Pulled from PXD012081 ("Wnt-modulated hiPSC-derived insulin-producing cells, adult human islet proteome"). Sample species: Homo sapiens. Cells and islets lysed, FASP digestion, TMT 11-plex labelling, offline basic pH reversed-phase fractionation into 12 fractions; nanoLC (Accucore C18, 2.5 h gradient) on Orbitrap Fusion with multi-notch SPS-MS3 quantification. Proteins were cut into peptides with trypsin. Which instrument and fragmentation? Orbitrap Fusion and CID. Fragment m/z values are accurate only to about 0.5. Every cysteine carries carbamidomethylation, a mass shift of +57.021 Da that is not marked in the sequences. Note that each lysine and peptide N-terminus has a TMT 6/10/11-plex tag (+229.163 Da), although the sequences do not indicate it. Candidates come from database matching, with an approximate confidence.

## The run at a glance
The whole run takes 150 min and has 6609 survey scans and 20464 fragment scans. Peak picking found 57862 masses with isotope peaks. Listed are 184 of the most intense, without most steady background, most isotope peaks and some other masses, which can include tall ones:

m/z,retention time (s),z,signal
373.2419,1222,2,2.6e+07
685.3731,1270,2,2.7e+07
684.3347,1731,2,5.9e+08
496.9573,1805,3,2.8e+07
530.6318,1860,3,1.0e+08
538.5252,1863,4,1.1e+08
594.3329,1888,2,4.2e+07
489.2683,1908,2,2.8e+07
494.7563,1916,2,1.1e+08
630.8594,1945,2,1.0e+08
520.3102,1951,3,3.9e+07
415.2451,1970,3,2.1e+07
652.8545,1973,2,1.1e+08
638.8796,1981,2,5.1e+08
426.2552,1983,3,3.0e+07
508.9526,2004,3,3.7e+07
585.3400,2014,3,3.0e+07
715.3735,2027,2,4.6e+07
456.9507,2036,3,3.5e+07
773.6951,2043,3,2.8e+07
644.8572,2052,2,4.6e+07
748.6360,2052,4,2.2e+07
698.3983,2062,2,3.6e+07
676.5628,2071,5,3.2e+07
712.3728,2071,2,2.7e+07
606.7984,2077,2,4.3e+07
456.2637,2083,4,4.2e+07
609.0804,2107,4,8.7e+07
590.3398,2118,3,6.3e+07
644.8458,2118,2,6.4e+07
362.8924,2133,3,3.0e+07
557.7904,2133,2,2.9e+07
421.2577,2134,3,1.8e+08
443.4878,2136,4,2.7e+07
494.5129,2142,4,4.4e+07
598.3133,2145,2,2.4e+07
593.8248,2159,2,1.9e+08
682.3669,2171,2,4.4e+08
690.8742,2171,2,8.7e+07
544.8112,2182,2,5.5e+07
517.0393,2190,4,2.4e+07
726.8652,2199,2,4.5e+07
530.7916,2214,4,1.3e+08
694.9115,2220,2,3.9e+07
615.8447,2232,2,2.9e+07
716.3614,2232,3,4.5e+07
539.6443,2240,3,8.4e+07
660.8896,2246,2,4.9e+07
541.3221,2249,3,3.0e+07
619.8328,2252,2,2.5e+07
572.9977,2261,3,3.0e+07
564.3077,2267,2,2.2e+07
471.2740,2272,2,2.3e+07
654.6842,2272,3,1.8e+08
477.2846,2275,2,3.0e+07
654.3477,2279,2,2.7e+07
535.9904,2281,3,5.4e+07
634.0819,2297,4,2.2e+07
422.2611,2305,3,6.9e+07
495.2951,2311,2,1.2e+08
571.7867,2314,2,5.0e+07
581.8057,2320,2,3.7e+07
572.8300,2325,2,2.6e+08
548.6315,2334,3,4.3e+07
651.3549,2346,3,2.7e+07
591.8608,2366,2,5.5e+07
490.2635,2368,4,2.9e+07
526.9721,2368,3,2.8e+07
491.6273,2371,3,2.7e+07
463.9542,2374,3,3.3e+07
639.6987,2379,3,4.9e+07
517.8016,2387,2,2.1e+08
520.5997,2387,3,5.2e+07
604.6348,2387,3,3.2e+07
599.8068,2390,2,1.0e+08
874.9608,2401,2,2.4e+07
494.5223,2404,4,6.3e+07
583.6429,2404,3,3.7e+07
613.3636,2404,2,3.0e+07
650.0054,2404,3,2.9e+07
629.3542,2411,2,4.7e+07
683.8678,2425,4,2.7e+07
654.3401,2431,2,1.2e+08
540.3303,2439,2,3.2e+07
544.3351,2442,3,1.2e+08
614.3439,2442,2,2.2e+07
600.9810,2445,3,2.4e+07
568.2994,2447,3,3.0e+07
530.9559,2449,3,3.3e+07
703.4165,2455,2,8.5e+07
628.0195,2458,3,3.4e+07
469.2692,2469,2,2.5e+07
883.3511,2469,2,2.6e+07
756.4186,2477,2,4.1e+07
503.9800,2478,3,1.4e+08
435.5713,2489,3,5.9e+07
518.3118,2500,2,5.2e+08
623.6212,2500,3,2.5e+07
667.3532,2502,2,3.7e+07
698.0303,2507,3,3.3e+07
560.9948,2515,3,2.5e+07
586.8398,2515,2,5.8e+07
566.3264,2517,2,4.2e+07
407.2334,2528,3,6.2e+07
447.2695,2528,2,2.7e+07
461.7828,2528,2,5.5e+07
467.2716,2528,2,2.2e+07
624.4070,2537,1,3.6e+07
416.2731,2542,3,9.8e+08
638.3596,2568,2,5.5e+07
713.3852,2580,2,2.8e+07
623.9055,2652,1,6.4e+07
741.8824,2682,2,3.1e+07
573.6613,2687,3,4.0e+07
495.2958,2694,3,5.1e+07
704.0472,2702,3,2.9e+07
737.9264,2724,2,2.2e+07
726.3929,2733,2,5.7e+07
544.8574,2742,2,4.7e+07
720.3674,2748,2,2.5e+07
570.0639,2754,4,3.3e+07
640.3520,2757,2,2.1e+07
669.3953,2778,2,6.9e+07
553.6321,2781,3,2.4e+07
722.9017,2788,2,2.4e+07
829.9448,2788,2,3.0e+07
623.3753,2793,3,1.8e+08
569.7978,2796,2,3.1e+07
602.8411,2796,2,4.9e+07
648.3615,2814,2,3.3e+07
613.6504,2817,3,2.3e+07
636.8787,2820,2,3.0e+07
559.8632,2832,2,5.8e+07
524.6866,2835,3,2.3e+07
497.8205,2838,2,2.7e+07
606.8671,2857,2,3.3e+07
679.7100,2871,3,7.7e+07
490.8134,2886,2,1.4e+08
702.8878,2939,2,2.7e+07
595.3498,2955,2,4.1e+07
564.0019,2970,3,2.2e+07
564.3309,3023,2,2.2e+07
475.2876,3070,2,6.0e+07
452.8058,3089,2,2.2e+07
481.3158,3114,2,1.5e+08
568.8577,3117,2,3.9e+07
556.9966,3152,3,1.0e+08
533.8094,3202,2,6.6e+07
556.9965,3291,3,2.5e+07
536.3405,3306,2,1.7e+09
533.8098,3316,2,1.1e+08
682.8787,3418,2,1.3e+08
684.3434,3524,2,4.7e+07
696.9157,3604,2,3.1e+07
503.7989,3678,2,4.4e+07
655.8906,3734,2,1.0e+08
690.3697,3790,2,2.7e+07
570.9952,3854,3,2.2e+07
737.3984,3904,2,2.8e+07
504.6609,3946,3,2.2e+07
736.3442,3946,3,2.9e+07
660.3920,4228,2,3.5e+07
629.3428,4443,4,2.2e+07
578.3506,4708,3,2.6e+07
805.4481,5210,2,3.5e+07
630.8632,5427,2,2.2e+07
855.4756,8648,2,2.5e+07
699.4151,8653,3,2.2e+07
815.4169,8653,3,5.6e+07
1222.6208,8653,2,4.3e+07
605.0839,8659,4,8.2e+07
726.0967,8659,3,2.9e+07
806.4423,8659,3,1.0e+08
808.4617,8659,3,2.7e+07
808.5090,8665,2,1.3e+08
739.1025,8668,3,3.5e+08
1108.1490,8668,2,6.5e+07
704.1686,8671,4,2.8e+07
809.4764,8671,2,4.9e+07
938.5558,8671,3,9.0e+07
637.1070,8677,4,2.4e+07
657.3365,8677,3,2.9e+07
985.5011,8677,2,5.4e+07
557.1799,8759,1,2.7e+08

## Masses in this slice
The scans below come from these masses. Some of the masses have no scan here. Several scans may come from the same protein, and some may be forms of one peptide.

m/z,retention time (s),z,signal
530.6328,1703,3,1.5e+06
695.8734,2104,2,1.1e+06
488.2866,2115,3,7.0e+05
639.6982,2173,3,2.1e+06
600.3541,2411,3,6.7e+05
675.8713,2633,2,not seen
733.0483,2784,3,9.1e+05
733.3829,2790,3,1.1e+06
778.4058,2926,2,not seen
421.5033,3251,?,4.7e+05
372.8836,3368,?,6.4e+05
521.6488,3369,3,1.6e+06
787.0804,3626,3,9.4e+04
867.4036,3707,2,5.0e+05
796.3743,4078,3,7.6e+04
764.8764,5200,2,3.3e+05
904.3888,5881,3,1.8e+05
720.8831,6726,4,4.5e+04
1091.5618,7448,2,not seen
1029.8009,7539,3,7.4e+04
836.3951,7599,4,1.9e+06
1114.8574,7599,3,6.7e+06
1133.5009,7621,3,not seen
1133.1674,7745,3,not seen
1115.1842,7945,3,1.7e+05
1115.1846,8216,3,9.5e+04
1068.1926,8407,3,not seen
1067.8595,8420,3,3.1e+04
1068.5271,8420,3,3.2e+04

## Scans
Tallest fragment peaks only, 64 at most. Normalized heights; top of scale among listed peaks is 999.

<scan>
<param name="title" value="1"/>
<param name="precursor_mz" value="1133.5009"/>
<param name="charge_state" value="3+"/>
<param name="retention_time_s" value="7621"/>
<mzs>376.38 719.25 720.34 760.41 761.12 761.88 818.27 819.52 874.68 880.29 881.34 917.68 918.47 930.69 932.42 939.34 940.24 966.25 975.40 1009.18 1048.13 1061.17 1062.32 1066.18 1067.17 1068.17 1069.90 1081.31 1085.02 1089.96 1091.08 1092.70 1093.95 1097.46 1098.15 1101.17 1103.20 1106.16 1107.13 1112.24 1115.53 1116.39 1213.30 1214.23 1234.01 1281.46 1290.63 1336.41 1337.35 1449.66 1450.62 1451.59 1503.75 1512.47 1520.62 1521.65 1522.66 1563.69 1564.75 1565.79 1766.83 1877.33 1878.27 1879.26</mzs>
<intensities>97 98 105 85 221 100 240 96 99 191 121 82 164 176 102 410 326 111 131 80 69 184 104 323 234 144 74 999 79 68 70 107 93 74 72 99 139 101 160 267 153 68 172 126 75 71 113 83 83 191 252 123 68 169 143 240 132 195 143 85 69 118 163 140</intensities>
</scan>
Peak identities: 939.34 = b14 2+, 1066.18 = y7, 818.27 = b5, 1067.17 = y7 isotope, 1563.69 = b11, 880.29 = y5, 1449.66 = b10, 1213.30 = y8, 1520.62 = y10, 1564.75 = b11 isotope, 975.40 = y14 2+, 1214.23 = y8 isotope, 881.34 = y5 isotope, 1290.63 = y19 2+, 1092.70 = b16 2+, 720.34 = y4, 932.42 = b6, 874.68 = y12 2+, 719.25 = b4, 376.38 = y1, 1337.35 = b9 isotope, 1336.41 = b9, 917.68 = y13 2+, 1009.18 = y6, 1234.01 = y18 2+, 1281.46 = y19-H2O 2+
Suggested sequence: TCIDVNECDLNSNICM(ox)FGECENTK at M+1, strong, 85%; other, very weak, 15%
Source protein: Fibrillin-2 (FBN2, P35556)

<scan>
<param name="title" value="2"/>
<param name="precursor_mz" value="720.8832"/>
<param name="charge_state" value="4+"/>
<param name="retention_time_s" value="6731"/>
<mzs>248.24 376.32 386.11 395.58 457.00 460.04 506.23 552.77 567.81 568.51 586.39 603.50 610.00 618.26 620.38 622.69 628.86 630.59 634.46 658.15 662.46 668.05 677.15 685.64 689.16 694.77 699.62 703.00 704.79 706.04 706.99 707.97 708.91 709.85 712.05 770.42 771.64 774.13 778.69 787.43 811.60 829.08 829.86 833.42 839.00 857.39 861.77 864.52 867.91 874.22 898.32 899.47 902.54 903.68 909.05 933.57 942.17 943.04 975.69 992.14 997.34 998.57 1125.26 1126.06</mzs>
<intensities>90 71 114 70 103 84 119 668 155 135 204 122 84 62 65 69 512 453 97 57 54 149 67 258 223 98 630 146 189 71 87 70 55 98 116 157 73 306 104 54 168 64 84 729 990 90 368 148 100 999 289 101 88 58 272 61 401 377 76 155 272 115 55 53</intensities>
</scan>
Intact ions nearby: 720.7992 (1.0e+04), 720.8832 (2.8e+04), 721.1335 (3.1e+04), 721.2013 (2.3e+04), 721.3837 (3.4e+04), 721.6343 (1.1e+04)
Peak identities: 874.22 = y13 2+, 699.62 = b5, 628.86 = y14 3+, 630.59 = y8 2+, 942.17 = y14 2+, 774.13 = y11 2+, 898.32 = b7, 586.39 = b4, 811.60 = b14 2+, 770.42 = b6, 567.81 = b9 2+, 992.14 = y15 2+, 668.05 = b11 2+, 603.50 = b10 2+, 899.47 = b7 isotope, 867.91 = b15 2+, 933.57 = y14-H2O 2+
Suggested sequence: DLGALAQVHAEN(deam)GDIVEEEQKR, strong, 90%
Source protein: Dihydropyrimidinase-related protein 4 (DPYSL4, O14531)

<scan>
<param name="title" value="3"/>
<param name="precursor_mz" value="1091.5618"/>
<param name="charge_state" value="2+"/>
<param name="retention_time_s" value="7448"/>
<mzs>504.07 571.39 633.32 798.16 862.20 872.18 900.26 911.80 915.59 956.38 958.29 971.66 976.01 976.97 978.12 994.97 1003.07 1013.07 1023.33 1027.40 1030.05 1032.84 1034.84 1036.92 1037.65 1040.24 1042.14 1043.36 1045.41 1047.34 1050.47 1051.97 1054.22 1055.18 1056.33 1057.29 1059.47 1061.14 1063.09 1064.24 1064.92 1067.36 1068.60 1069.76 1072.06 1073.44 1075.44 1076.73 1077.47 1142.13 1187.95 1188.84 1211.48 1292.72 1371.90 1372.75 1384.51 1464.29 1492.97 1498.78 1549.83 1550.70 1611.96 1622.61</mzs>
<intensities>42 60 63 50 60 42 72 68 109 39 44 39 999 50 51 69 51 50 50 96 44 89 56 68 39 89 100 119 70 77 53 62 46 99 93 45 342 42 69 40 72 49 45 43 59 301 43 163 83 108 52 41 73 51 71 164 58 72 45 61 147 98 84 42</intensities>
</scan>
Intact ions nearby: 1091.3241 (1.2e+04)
Peak identities: 1549.83 = y14, 1142.13 = b8, 1550.70 = y14 isotope, 1040.24 = y9, 1611.96 = b12, 900.26 = b6, 1498.78 = b11, 1384.51 = b10, 1023.33 = y9-NH3, 798.16 = y7, 872.18 = a6, 504.07 = b2
Suggested sequence: CNEGPILELENLPQNGR, strong, 90%
Source protein: Urokinase plasminogen activator surface receptor (PLAUR, Q03405)

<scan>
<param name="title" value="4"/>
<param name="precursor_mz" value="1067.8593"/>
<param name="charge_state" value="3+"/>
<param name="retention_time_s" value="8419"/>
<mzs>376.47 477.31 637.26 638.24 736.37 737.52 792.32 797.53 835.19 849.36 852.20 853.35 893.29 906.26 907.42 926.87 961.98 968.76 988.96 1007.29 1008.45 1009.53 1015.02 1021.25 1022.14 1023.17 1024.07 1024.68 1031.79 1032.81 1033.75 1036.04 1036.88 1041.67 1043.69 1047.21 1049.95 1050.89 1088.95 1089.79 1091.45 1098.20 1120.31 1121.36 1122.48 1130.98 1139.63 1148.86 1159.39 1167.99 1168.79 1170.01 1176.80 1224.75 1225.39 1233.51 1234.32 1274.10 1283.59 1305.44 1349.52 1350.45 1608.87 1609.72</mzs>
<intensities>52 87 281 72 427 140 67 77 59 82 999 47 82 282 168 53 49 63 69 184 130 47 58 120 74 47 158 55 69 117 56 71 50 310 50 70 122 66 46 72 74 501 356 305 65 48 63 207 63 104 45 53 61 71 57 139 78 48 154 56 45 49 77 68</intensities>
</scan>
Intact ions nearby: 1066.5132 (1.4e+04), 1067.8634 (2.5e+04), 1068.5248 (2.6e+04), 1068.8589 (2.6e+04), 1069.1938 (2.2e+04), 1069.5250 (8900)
Peak identities: 1098.20 = b17 2+, 736.37 = y4, 1120.31 = y8 or b8, 1041.67 = y16 2+ or b16 2+, 906.26 = y6, 637.26 = y3, 1148.86 = b18 2+, 1007.29 = y7, 907.42 = y6 isotope, 1283.59 = b21 2+, 737.52 = y4 isotope, 1233.51 = b20 2+, 1008.45 = y7 isotope, 1021.25 = b7, 1167.99 = b19-H2O 2+, 477.31 = y2, 849.36 = y5, 893.29 = b6, 797.53 = y12 2+, 1022.14 = b7 isotope, 638.24 = y3 isotope, 792.32 = b5, 1176.80 = b19 2+, 1305.44 = y10, 926.87 = y14 2+, 1088.95 = b17-H2O 2+, 1349.52 = b10
Suggested sequence: TGPCFTQVNN(deam)QMCQGQLTGIVCTK, weak, 40%; TGPCFTQ(deam)VNNQMCQGQLTGIVCTK, very weak, 30%; TGPCFTQVN(deam)NQMCQGQLTGIVCTK, very weak, 15%
Source protein: Fibrillin-2 (FBN2, P35556)

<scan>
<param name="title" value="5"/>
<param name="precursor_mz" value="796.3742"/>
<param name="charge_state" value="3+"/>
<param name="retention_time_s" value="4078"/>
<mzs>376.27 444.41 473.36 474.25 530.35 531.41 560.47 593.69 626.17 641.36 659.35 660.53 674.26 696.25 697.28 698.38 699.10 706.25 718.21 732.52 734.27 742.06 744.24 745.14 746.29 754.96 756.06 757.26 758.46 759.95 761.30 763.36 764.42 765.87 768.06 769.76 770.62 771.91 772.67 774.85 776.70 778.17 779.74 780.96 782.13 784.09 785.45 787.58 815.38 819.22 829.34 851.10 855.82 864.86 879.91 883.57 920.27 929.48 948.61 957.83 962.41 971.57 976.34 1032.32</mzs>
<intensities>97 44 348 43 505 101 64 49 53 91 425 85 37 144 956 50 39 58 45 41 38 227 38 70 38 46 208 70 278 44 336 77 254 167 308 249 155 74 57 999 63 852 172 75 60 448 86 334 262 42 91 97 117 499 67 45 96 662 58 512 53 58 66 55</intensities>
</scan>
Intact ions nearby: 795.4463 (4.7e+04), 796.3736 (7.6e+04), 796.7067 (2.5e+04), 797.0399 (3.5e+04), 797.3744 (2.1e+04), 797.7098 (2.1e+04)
Peak identities: none made
Suggested sequence: no peptide assigned

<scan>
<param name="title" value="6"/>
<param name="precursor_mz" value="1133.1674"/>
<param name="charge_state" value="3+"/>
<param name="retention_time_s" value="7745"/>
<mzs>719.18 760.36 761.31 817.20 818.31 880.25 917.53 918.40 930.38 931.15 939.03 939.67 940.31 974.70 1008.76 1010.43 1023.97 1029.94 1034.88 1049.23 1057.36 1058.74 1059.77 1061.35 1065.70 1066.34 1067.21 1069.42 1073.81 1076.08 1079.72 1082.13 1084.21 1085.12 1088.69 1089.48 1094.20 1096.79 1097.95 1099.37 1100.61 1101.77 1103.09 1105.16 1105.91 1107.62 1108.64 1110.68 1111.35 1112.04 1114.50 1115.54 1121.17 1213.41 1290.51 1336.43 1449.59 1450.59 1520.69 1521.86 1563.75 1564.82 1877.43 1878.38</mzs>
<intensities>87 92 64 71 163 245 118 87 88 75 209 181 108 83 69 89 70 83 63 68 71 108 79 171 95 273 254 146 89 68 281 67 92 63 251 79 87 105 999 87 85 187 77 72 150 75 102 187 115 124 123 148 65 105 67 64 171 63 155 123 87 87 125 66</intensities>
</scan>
Peak identities: 1066.34 = y7, 1088.69 = y16 2+, 880.25 = y5, 939.67 = b14 2+, 1061.35 = b7, 1449.59 = b10, 818.31 = b5, 1213.41 = y8, 1010.43 = b15-H2O 2+, 930.38 = b14-H2O 2+, 719.18 = b4, 974.70 = y14 2+, 1290.51 = y19 2+, 1336.43 = b9, 1450.59 = b10 isotope
Suggested sequence: TCIDVNECDLNSNICM(ox)FGECENTK, very strong, 99%
Source protein: Fibrillin-2 (FBN2, P35556)

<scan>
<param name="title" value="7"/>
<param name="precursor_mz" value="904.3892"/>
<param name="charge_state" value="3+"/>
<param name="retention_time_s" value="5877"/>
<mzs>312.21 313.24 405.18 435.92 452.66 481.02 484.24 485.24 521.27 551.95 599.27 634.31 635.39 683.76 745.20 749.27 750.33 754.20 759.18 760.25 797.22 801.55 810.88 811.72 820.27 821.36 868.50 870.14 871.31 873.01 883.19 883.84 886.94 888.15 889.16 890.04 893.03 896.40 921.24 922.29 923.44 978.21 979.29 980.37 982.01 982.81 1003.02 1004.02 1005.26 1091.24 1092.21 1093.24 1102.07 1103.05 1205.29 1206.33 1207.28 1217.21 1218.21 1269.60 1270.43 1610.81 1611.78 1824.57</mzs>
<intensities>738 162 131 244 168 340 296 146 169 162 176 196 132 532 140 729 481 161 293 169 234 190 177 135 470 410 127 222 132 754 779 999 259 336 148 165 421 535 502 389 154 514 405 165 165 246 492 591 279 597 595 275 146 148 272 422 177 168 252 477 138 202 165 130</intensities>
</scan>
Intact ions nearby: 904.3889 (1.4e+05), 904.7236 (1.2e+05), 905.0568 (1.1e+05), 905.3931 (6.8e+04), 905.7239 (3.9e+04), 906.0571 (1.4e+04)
Peak identities: 312.21 = y2, 749.27 = b5, 1091.24 = b9, 683.76 = b11 2+, 978.21 = b8, 921.24 = b7, 1003.02 = y8, 820.27 = b6, 979.29 = b8 isotope, 888.15 = y7, 484.24 = y4, 759.18 = y6, 1205.29 = b10, 870.14 = y7-H2O, 634.31 = b4, 810.88 = y13 2+, 599.27 = y5, 521.27 = b3, 760.25 = y6 isotope, 1217.21 = y10, 982.01 = y17 2+, 889.16 = y7 isotope, 1102.07 = y9, 871.31 = y7-H2O isotope
Suggested sequence: GFSLDATGLNCEDVDECDGN(deam)HR, very strong, 98%
Source protein: Fibrillin-2 (FBN2, P35556)

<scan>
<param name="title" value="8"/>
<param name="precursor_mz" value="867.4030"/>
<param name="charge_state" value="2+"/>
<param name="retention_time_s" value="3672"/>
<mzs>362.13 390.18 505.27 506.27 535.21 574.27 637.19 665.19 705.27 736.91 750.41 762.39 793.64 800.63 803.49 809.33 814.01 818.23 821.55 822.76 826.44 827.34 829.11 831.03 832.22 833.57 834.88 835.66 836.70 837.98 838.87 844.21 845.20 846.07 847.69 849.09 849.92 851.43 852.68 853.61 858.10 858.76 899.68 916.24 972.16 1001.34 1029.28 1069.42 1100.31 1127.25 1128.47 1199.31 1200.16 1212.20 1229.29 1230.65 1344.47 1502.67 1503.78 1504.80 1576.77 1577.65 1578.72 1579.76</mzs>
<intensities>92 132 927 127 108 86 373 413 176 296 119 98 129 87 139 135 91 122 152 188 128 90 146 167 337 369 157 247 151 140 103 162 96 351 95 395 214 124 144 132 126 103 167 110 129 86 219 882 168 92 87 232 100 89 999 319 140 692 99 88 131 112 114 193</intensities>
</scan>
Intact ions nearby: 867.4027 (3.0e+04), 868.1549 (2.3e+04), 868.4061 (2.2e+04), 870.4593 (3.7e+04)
Peak identities: 1229.29 = y12, 505.27 = b2, 1069.42 = y11, 1502.67 = b12, 665.19 = b3, 637.19 = a3, 1199.31 = b9, 1029.28 = b7, 705.27 = y7, 1100.31 = b8, 1344.47 = y13, 390.18 = b1, 972.16 = y10, 506.27 = b2 isotope, 818.23 = y8, 916.24 = b6, 535.21 = y5, 1200.16 = b9 isotope, 1503.78 = b12 isotope, 762.39 = b4, 362.13 = a1
Suggested sequence: CDCPPGLAVGMDGR, very strong, 99%
Source protein: Fibrillin-2 (FBN2, P35556)

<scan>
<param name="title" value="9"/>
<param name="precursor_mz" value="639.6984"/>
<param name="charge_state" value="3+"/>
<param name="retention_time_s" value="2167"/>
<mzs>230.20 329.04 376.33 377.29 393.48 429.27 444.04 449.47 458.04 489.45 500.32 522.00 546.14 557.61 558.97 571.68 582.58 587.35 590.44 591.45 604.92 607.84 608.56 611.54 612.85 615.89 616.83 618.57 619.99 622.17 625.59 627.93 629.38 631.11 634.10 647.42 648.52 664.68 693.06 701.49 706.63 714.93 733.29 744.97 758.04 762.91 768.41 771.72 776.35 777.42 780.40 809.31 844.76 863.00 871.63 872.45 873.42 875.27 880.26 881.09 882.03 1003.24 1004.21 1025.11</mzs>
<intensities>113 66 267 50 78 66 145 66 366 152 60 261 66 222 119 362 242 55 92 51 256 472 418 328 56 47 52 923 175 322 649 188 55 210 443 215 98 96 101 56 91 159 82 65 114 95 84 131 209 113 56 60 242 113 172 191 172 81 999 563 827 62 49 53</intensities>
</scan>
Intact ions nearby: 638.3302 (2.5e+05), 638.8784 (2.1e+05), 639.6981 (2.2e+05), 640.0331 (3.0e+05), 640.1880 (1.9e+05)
Peak identities: 634.10 = p-H2O 3+, 458.04 = b6 2+, 571.68 = b8 2+, 376.33 = y1, 522.00 = b7 2+, 647.42 = y4, 776.35 = y5, 714.93 = b11 2+, 489.45 = y2, 771.72 = b12 2+, 777.42 = y5 isotope, 648.52 = y4 isotope, 664.68 = b10 2+, 590.44 = y3, 768.41 = b5-NH3, 393.48 = b5 2+, 429.27 = b2, 744.97 = y11 2+, 500.32 = b3, 809.31 = y12 2+, 629.38 = y4-H2O, 377.29 = y1 isotope
Suggested sequence: AQAREEQVEGTIK, very strong, 99%
Source protein: Dystonin (DST, Q03001)

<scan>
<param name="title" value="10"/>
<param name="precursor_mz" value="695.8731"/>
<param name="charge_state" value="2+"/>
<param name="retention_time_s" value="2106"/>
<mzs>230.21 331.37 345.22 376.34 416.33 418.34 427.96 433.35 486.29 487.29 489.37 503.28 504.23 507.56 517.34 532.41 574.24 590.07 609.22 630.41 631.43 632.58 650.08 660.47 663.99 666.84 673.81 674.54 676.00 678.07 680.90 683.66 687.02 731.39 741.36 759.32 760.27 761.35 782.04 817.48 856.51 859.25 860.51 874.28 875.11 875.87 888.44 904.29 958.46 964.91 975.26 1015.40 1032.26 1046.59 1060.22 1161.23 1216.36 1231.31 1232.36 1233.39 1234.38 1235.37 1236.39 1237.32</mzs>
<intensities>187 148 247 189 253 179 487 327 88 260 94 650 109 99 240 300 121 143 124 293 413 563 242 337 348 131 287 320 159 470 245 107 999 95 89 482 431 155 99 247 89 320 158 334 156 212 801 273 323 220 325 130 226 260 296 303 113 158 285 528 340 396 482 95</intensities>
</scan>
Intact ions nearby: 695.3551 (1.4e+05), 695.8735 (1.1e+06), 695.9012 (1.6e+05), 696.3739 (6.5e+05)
Peak identities: 687.02 = p-H2O 2+, 888.44 = b6, 503.28 = y5, 759.32 = b5, 874.28 = y8, 975.26 = b7, 1060.22 = y10, 630.41 = b4, 487.29 = y9 2+, 416.33 = y4, 517.34 = b3, 418.34 = b2, 875.11 = y8 isotope, 331.37 = b1, 1216.36 = b10, 504.23 = y5 isotope, 489.37 = a3, 741.36 = b5-H2O
Suggested sequence: TSVLEESGPSR, very strong, 99%
Source protein: Centromere protein C (CENPC, Q03188)

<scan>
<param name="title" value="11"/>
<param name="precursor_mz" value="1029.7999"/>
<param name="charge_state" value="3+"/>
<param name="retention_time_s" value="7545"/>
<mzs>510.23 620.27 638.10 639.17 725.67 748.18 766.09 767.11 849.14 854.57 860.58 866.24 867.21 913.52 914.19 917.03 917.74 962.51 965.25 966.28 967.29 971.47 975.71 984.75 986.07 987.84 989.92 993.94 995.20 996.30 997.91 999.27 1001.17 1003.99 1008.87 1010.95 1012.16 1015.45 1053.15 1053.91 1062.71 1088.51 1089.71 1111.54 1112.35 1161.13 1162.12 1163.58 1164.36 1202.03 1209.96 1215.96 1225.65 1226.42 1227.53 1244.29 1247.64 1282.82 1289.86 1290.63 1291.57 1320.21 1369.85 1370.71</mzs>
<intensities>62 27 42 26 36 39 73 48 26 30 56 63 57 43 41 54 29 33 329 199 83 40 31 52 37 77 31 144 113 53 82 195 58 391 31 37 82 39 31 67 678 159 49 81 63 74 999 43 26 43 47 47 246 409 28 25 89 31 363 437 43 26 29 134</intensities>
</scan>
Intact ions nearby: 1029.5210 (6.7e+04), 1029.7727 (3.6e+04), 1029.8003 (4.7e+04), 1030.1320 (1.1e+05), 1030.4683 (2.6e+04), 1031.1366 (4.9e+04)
Peak identities: 1290.63 = y23 2+, 1289.86 = b21 2+, 965.25 = b7, 1225.65 = b20 2+, 966.28 = b7 isotope, 1111.54 = y19 2+, 766.09 = y6, 866.24 = b6, 984.75 = y16 2+, 638.10 = y5, 748.18 = y6-H2O
Suggested sequence: YDGSTIVPGEQGAEYQHFIQQCTDD, strong, 90%
Source protein: Coactosin-like protein (COTL1, Q14019)

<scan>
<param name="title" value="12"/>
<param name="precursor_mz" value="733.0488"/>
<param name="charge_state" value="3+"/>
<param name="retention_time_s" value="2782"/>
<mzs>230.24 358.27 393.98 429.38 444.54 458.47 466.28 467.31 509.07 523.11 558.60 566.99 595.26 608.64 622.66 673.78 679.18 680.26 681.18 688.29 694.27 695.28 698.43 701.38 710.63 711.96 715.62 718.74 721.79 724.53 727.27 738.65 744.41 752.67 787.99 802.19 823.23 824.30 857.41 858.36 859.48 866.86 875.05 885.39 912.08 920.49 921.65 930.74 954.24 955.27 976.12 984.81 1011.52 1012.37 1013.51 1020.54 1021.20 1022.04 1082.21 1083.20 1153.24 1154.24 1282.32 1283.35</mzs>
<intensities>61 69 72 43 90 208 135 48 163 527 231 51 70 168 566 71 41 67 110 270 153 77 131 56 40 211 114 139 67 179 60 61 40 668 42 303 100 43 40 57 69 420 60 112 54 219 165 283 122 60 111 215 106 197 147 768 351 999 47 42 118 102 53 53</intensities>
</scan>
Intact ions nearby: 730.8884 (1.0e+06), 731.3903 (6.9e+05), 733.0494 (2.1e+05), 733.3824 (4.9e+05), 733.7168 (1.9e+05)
Peak identities: 752.67 = b9 2+, 622.66 = b7 2+, 523.11 = b5 2+, 866.86 = b11 2+, 802.19 = b10 2+, 930.74 = b12 2+, 688.29 = b8 2+, 558.60 = b6 2+, 920.49 = y13 2+, 458.47 = b4 2+, 1012.37 = b13 2+, 694.27 = y5, 466.28 = y3, 954.24 = y7, 885.39 = y12 2+, 823.23 = y6, 695.28 = y5 isotope, 393.98 = b3 2+, 595.26 = y4, 358.27 = b1, 727.27 = p-H2O 3+, 955.27 = y7 isotope, 467.31 = y3 isotope, 824.30 = y6 isotope, 429.38 = b2, 857.41 = b11-H2O 2+
Suggested sequence: QAKEEAQMEVEQYR, very strong, 99%
Source protein: V-type proton ATPase subunit G 2 (ATP6V1G2, O95670)

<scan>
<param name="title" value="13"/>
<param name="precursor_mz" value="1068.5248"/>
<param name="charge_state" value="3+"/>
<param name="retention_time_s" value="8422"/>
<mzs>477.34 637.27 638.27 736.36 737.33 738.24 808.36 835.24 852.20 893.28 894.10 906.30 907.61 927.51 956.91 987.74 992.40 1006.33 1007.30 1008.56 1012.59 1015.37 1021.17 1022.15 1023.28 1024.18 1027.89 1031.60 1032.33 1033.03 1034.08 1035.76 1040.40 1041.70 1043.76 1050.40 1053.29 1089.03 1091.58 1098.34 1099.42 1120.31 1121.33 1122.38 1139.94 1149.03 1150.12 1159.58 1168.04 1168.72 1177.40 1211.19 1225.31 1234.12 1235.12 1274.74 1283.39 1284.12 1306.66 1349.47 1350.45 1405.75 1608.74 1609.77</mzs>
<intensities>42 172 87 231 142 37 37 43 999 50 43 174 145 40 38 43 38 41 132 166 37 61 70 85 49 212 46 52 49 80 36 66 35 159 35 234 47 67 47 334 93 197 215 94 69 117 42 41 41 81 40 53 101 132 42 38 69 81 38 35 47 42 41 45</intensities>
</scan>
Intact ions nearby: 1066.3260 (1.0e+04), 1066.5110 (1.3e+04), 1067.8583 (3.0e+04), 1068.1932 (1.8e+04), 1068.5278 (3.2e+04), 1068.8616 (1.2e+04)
Peak identities: 1098.34 = b17 2+, 736.36 = y4, 1121.33 = b8, 1120.31 = y8, 906.30 = y6, 637.27 = y3, 1041.70 = b16 2+, 737.33 = y4 isotope, 1007.30 = y7, 1122.38 = b8 isotope, 638.27 = y3 isotope, 1022.15 = b7, 893.28 = b6, 1023.28 = b7 isotope, 1349.47 = b10
Suggested sequence: TGPCFTQ(deam)VNNQMCQGQLTGIVCTK at M+2, very weak, 30%; TGPCFTQVN(deam)NQMCQGQLTGIVCTK at M+2, very weak, 20%; TGPCFTQVNN(deam)QMCQGQLTGIVCTK at M+2, very weak, 15%; other, very weak, 35%
Source protein: Fibrillin-2 (FBN2, P35556), if the peptide is right

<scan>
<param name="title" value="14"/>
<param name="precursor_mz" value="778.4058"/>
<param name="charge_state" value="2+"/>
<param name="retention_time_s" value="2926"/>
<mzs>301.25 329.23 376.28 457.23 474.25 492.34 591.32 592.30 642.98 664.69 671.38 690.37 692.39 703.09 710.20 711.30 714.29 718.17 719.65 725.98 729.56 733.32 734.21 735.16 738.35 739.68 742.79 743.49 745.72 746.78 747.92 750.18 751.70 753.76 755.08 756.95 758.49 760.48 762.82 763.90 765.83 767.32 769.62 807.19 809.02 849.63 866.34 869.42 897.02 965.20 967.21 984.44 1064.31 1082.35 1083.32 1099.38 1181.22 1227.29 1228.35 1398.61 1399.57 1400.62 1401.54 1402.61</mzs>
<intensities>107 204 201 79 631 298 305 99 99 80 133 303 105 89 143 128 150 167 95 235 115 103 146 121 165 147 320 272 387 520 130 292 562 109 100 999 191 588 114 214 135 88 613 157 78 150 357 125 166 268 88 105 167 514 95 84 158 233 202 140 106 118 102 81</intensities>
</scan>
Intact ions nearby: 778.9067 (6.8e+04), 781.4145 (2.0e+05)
Peak identities: 474.25 = y4, 769.62 = p-H2O 2+, 1082.35 = b8, 866.34 = y8, 591.32 = b3, 690.37 = b4, 492.34 = b2, 965.20 = y9, 1227.29 = y11, 329.23 = b1, 1228.35 = y11 isotope, 1064.31 = y10, 734.21 = y6-H2O, 301.25 = a1, 592.30 = b3 isotope, 1083.32 = b8 isotope, 457.23 = y4-NH3, 809.02 = y7
Suggested sequence: VYVVGGYDGQNR, very strong, 99%
Source protein: Kelch-like protein 24 (KLHL24, Q6TFL4)

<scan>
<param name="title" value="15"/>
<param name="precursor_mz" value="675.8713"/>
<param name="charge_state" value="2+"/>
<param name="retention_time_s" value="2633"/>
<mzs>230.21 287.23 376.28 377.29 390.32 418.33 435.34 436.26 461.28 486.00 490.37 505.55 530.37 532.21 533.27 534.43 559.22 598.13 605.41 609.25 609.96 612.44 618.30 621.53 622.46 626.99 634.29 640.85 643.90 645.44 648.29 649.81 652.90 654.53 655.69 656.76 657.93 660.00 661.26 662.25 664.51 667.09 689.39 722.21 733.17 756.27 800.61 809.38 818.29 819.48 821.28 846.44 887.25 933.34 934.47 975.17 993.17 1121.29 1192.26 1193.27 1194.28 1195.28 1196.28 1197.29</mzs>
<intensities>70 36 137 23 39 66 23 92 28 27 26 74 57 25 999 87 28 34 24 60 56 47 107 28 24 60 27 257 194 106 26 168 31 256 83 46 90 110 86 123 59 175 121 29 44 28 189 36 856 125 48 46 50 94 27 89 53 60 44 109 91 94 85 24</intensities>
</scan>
Peak identities: 533.27 = b3, 818.29 = y5, 667.09 = p-H2O 2+, 376.28 = y1, 819.48 = y5 isotope, 662.25 = b4, 689.39 = y4, 618.30 = y3, 933.34 = y6, 975.17 = b7, 534.43 = b3 isotope, 418.33 = b2, 846.44 = b6, 733.17 = b5, 390.32 = a2, 287.23 = b1, 934.47 = y6 isotope, 634.29 = a4, 377.29 = y1 isotope
Suggested sequence: GMN(deam)EALEK, very strong, 98%
Source protein: Neurofilament light polypeptide (NEFL, P07196)

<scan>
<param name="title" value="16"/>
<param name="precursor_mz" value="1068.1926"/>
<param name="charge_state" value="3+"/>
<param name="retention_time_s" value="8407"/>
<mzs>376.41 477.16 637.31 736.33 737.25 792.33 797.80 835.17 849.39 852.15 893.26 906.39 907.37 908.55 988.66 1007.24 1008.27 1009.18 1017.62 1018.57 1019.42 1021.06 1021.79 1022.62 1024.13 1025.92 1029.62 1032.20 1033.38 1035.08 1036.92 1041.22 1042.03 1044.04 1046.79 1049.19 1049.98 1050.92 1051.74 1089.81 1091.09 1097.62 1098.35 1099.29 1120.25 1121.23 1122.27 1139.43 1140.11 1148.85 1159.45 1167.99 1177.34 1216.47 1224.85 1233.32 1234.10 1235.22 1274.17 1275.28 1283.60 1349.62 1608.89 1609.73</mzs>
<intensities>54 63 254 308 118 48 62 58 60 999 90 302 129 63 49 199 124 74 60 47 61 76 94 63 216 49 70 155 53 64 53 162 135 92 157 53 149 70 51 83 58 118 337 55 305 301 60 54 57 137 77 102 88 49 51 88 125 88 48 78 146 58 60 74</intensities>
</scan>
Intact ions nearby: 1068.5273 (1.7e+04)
Peak identities: 1098.35 = b17 2+, 736.33 = y4, 1120.25 = b8 or y8, 906.39 = y6, 637.31 = y3, 1007.24 = y7, 1041.22 = y16 2+ or b16 2+, 1032.20 = b16-H2O 2+ or y16-H2O 2+, 1283.60 = b21 2+, 1148.85 = b18 2+, 907.37 = y6 isotope, 1008.27 = y7 isotope, 737.25 = y4 isotope, 1167.99 = b19-H2O 2+, 893.26 = b6, 1177.34 = b19 2+, 1233.32 = b20 2+, 477.16 = y2, 849.39 = y5, 1091.09 = y17 2+, 1349.62 = b10, 1139.43 = b18-H2O 2+, 1274.17 = b21-H2O 2+, 792.33 = b5
Suggested sequence: TGPCFTQVN(deam)NQMCQGQLTGIVCTK at M+1, very weak, 35%; TGPCFTQVNN(deam)QMCQGQLTGIVCTK at M+1, very weak, 30%; TGPCFTQ(deam)VNNQMCQGQLTGIVCTK at M+1, very weak, 20%; other, very weak, 15%
Source protein: Fibrillin-2 (FBN2, P35556)

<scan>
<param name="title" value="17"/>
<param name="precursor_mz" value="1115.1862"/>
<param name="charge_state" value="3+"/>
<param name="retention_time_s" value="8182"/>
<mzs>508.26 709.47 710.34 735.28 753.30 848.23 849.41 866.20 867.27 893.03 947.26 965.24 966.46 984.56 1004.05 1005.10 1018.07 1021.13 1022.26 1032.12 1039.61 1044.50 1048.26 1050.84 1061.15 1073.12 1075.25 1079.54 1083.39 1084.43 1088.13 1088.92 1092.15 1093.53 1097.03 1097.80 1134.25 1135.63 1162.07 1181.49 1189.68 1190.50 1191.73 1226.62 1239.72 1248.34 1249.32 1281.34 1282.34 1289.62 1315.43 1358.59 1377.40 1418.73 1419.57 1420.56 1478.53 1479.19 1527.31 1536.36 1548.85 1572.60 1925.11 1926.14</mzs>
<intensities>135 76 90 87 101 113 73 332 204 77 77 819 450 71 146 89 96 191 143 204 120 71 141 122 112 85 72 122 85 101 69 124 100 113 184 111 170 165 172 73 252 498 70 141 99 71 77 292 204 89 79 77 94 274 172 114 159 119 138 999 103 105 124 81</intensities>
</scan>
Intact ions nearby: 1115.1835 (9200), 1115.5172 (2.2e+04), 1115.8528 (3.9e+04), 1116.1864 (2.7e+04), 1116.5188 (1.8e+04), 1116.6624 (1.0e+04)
Peak identities: 965.24 = b7, 1190.50 = y20 2+, 866.20 = b6, 1281.34 = y10, 1418.73 = y25 2+, 1282.34 = y10 isotope, 867.27 = b6 isotope, 1032.12 = b17 2+, 1021.13 = y8, 1162.07 = b19 2+, 1134.25 = y9, 1478.53 = b24 2+, 1022.26 = y8 isotope, 1048.26 = y17 2+, 508.26 = b2, 848.23 = b6-H2O, 753.30 = b5 or b13 2+, 1239.72 = y21 2+, 735.28 = b5-H2O, 1358.59 = b11-H2O, 893.03 = y7, 709.47 = y11 2+, 849.41 = b6-H2O isotope, 1248.34 = b10, 1044.50 = b8-H2O
Suggested sequence: YDGSTIVPGEQGAEYQ(deam)HFIQQCTDDVR, weak, 45%; YDGSTIVPGEQGAEYQHFIQ(deam)QCTDDVR, very weak, 20%; YDGSTIVPGEQ(deam)GAEYQHFIQQCTDDVR, very weak, 10%; YDGSTIVPGEQGAEYQHFIQQ(deam)CTDDVR, very weak, 10%; other, very weak, 15%
Source protein: Coactosin-like protein (COTL1, Q14019)

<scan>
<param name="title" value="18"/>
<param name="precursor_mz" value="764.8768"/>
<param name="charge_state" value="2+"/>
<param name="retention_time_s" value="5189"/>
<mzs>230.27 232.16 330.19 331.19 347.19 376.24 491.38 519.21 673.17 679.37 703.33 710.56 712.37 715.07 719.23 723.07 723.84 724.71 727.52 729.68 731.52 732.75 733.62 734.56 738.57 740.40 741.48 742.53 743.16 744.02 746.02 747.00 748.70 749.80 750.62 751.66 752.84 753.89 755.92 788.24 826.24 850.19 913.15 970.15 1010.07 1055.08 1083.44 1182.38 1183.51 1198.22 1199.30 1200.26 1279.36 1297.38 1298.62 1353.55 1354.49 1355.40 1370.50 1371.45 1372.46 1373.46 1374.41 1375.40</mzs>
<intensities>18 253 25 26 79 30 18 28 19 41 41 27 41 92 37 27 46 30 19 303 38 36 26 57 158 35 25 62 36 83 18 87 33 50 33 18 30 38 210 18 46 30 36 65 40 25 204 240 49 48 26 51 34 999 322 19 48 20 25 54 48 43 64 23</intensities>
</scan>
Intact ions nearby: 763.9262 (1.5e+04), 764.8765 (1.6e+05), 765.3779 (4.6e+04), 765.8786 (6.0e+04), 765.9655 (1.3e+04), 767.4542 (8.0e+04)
Peak identities: 1297.38 = b10, 232.16 = y2, 1182.38 = b9, 755.92 = p-H2O 2+, 1083.44 = b8, 347.19 = y3, 970.15 = b7, 1183.51 = b9 isotope, 1354.49 = b11, 826.24 = b5, 679.37 = b4, 703.33 = y7, 913.15 = b6, 1279.36 = b10-H2O, 850.19 = y8, 519.21 = b3, 331.19 = b1, 1355.40 = b11 isotope
Suggested sequence: TGMCFSGLVN(deam)GR, very strong, 99%
Source protein: Fibrillin-2 (FBN2, P35556)

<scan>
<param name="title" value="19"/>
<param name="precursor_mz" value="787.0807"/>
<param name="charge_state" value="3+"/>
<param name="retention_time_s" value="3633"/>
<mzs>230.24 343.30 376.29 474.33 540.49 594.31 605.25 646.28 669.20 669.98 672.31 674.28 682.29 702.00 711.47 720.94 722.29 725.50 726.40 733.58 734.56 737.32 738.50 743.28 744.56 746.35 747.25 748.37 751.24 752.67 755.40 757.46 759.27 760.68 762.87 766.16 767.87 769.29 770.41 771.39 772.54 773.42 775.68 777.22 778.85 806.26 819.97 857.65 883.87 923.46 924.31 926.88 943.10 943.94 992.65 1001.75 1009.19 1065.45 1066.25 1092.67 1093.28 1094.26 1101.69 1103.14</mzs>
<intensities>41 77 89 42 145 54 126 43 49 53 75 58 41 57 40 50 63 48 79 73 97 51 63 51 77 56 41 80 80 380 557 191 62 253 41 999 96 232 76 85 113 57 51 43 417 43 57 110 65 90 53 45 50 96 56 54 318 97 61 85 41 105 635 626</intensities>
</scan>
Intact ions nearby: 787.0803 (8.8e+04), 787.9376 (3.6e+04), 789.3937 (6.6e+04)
Peak identities: 1009.19 = y13 2+, 540.49 = y5 2+, 605.25 = y6 2+, 857.65 = y10 2+, 943.94 = y12 2+, 376.29 = y1, 343.30 = b1, 722.29 = y4, 992.65 = b13 2+, 594.31 = y3, 646.28 = b4, 474.33 = b2
Suggested sequence: IMTACSEEEKQSMK, very strong, 99%
Source protein: Dystonin (DST, Q03001)

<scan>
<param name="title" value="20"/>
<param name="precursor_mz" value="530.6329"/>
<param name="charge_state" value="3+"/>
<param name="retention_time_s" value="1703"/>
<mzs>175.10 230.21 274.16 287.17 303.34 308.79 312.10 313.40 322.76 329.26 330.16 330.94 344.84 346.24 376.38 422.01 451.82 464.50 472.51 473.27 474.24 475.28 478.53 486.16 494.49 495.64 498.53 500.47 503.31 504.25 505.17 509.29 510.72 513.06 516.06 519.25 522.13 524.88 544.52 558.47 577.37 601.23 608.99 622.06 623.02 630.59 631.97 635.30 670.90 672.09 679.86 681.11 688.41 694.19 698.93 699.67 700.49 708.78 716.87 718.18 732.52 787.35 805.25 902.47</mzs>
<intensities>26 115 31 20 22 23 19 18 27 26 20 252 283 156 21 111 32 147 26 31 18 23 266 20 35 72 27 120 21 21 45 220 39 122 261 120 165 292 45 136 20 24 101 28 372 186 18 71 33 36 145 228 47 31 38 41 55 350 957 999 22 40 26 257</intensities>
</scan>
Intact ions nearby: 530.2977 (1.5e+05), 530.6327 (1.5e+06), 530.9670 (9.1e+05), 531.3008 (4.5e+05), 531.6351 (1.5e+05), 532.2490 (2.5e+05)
Peak identities: 623.02 = b7 2+, 708.78 = b9 2+, 524.88 = p-H2O 3+, 344.84 = b2 2+, 478.53 = b5 2+, 902.47 = y8, 630.59 = y9 2+, 346.24 = y3, 679.86 = b8 2+, 558.47 = b6 2+, 422.01 = b4 2+, 635.30 = y5, 688.41 = b2, 451.82 = y8 2+, 175.10 = y1, 475.28 = y4, 303.34 = a1
Suggested sequence: TKPGICENGR, very strong, 99%
Source protein: Fibrillin-2 (FBN2, P35556) (or a close relative)

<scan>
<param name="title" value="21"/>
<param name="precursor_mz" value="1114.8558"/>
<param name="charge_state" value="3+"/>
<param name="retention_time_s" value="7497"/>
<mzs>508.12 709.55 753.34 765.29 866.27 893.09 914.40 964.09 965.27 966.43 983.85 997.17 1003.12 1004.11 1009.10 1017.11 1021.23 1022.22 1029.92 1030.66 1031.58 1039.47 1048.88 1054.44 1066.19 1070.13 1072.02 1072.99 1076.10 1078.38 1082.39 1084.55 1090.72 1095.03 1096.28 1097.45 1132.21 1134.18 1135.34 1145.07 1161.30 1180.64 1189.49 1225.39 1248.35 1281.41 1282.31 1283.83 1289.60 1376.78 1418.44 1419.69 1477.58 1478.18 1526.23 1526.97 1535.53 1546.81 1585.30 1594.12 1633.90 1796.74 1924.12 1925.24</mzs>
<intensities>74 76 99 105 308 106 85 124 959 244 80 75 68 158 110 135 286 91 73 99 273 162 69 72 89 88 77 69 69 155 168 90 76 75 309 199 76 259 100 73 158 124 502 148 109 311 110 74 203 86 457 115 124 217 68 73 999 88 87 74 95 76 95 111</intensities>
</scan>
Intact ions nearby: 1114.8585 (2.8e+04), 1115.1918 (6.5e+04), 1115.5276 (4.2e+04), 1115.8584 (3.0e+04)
Relative to scan 11, this peptide measures about 255.17 Da heavier. Recurring here: scan 11's b6, b7, b20 2+ and b21 2+. Shifted by that mass: scan 11's y5 to 893.09 (y7 here), y6 to 1021.23 (y8 here).
Peak identities: 1535.53 = b25 2+, 965.27 = b7, 1189.49 = y20 2+, 1418.44 = y11, 1281.41 = y10, 1096.28 = b18-H2O 2+ or b18-NH3 2+, 866.27 = b6, 1021.23 = y8, 1031.58 = b17 2+, 966.43 = b7 isotope, 1289.60 = b21 2+, 1161.30 = b19 2+, 1225.39 = b20 2+, 1477.58 = b24 2+, 1282.31 = y10 isotope, 1248.35 = b10, 893.09 = y7, 765.29 = y6, 753.34 = b13 2+ or b5, 1022.22 = y8 isotope, 983.85 = y16 2+, 709.55 = y11 2+, 1796.74 = b15, 508.12 = b2, 1526.23 = b25-H2O 2+
Suggested sequence: YDGSTIVPGEQGAEYQHFIQQCTDDVR, very strong, 99%
Source protein: Coactosin-like protein (COTL1, Q14019)

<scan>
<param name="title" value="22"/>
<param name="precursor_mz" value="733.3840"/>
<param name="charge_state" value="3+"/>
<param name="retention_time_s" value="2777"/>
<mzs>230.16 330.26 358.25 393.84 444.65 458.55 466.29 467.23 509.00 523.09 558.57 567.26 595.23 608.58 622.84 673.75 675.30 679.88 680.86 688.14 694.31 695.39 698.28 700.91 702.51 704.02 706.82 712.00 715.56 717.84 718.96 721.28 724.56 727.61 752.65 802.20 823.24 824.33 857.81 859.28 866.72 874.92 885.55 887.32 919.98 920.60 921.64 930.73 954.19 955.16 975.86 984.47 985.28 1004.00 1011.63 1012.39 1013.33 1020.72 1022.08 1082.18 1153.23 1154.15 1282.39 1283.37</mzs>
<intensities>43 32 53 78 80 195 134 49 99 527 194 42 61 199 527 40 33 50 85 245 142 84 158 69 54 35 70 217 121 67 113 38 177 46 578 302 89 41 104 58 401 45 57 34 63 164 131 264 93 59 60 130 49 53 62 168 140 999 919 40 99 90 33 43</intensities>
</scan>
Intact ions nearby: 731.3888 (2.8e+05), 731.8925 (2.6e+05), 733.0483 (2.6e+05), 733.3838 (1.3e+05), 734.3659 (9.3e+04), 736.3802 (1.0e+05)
Peak identities: 752.65 = b9 2+, 523.09 = b5 2+, 622.84 = b7 2+, 866.72 = b11 2+, 802.20 = b10 2+, 930.73 = b12 2+, 688.14 = b8 2+, 458.55 = b4 2+, 558.57 = b6 2+, 1012.39 = b13 2+, 920.60 = y13 2+, 694.31 = y5, 466.29 = y3, 857.81 = b11-H2O 2+ or b11-NH3 2+, 954.19 = y7, 823.24 = y6, 695.39 = y5 isotope, 393.84 = b3 2+, 595.23 = y4, 955.16 = y7 isotope, 358.25 = b1, 467.23 = y3 isotope, 824.33 = y6 isotope, 1282.39 = y10, 330.26 = a1
Suggested sequence: QAKEEAQMEVEQYR at M+1, very strong, 98%
Source protein: V-type proton ATPase subunit G 2 (ATP6V1G2, O95670)

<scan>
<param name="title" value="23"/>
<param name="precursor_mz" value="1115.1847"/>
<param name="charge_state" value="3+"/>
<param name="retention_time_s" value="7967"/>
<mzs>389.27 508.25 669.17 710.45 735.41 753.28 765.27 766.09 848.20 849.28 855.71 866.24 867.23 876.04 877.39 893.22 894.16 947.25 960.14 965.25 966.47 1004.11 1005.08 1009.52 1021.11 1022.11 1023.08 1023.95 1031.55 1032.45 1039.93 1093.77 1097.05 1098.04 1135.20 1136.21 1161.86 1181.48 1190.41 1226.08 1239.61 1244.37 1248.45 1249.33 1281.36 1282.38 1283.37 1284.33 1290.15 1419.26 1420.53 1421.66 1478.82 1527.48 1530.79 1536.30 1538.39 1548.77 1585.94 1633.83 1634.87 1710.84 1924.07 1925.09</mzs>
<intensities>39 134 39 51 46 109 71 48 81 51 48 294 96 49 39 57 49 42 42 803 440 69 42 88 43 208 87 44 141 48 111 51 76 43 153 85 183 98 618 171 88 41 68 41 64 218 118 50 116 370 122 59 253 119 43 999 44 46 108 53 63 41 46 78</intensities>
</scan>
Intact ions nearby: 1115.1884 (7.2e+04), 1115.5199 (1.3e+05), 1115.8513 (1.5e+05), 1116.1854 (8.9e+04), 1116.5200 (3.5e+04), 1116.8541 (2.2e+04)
Against scan 21, this peptide measures about 0.99 Da heavier. Recurring here: scan 21's b2, b6, b7, b10, b17 2+ and y7.
Peak identities: 965.25 = b7, 1190.41 = y20 2+, 1419.26 = y11, 866.24 = b6, 1282.38 = y10, 1022.11 = y8, 1161.86 = b19 2+, 1226.08 = b20 2+, 1135.20 = y9, 1031.55 = b17 2+, 508.25 = b2, 1420.53 = b23 2+, 1283.37 = y10 isotope, 1290.15 = b21 2+, 1039.93 = y17-NH3 2+ or y17-H2O 2+, 753.28 = b5, 1181.48 = y20-NH3 2+ or y20-H2O 2+, 867.23 = b6 isotope, 1239.61 = y21 2+, 1023.08 = y8 isotope, 1136.21 = y9 isotope, 848.20 = b6-H2O, 1004.11 = y8-H2O, 1248.45 = b10, 893.22 = y7, 849.28 = b6-H2O isotope, 855.71 = y13 2+, 1005.08 = y8-H2O isotope, 1249.33 = b10 isotope
Suggested sequence: YDGSTIVPGEQGAEYQHFIQ(deam)QCTDDVR, moderate, 75%; YDGSTIVPGEQGAEYQHFIQQ(deam)CTDDVR, very weak, 20%
Source protein: Coactosin-like protein (COTL1, Q14019)

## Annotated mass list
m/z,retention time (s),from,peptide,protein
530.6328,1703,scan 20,TKPGICENGR,FBN2 (or a close relative)
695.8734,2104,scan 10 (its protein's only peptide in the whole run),TSVLEESGPSR,CENPC (rests on one peptide)
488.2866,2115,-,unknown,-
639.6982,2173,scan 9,AQAREEQVEGTIK,DST
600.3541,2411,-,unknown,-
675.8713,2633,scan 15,GMN(deam)EALEK,NEFL
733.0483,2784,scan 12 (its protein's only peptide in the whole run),QAKEEAQMEVEQYR,ATP6V1G2 (rests on one peptide)
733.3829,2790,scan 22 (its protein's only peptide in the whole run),QAKEEAQMEVEQYR at M+1,ATP6V1G2 (rests on one peptide)
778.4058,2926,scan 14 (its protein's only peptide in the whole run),VYVVGGYDGQNR,KLHL24 (rests on one peptide)
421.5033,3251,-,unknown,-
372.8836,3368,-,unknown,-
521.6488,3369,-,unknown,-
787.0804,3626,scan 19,IMTACSEEEKQSMK,DST
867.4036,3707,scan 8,CDCPPGLAVGMDGR,FBN2
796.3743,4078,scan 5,unknown,-
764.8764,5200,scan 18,TGMCFSGLVN(deam)GR,FBN2
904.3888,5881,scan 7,GFSLDATGLNCEDVDECDGN(deam)HR,FBN2
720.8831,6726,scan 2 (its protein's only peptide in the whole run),DLGALAQVHAEN(deam)GDIVEEEQKR,DPYSL4 (rests on one peptide)
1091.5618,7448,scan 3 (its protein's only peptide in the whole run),CNEGPILELENLPQNGR,PLAUR (rests on one peptide)
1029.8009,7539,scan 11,YDGSTIVPGEQGAEYQHFIQQCTDD,COTL1
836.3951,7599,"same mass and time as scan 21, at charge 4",YDGSTIVPGEQGAEYQHFIQQCTDDVR,COTL1
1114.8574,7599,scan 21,YDGSTIVPGEQGAEYQHFIQQCTDDVR,COTL1
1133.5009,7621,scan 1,TCIDVNECDLNSNICM(ox)FGECENTK at M+1,FBN2
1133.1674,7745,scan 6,TCIDVNECDLNSNICM(ox)FGECENTK,FBN2
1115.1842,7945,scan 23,YDGSTIVPGEQGAEYQHFIQ(deam)QCTDDVR (site uncertain),COTL1
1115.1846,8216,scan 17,YDGSTIVPGEQGAEYQ(deam)HFIQQCTDDVR (site uncertain),COTL1
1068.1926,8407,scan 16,TGPCFTQVN(deam)NQMCQGQLTGIVCTK at M+1 (uncertain),FBN2
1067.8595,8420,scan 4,TGPCFTQVNN(deam)QMCQGQLTGIVCTK (site uncertain),FBN2
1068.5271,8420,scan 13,TGPCFTQ(deam)VNNQMCQGQLTGIVCTK at M+2 (only a guess),"FBN2, if the peptide is right"

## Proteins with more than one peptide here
- Scans 1, 4, 6, 7, 8, 16, 18 and 20: 6 peptides of Fibrillin-2 (FBN2, P35556). These scans cover residues 213-236, 363-374, 682-695, 1322-1345, 2344-2353 and 2602-2623 of its 2912 residues. 1 of the peptides could also come from a close relative. Scan 13 may belong here too.
- Scans 9 and 19: 2 peptides of Dystonin (DST, Q03001). These scans cover residues 5269-5281 and 5895-5908 of its 7570 residues.
- Scans 11, 17, 21 and 23: 2 peptides of Coactosin-like protein (COTL1, Q14019). These scans cover residues 31-57 of its 142 residues.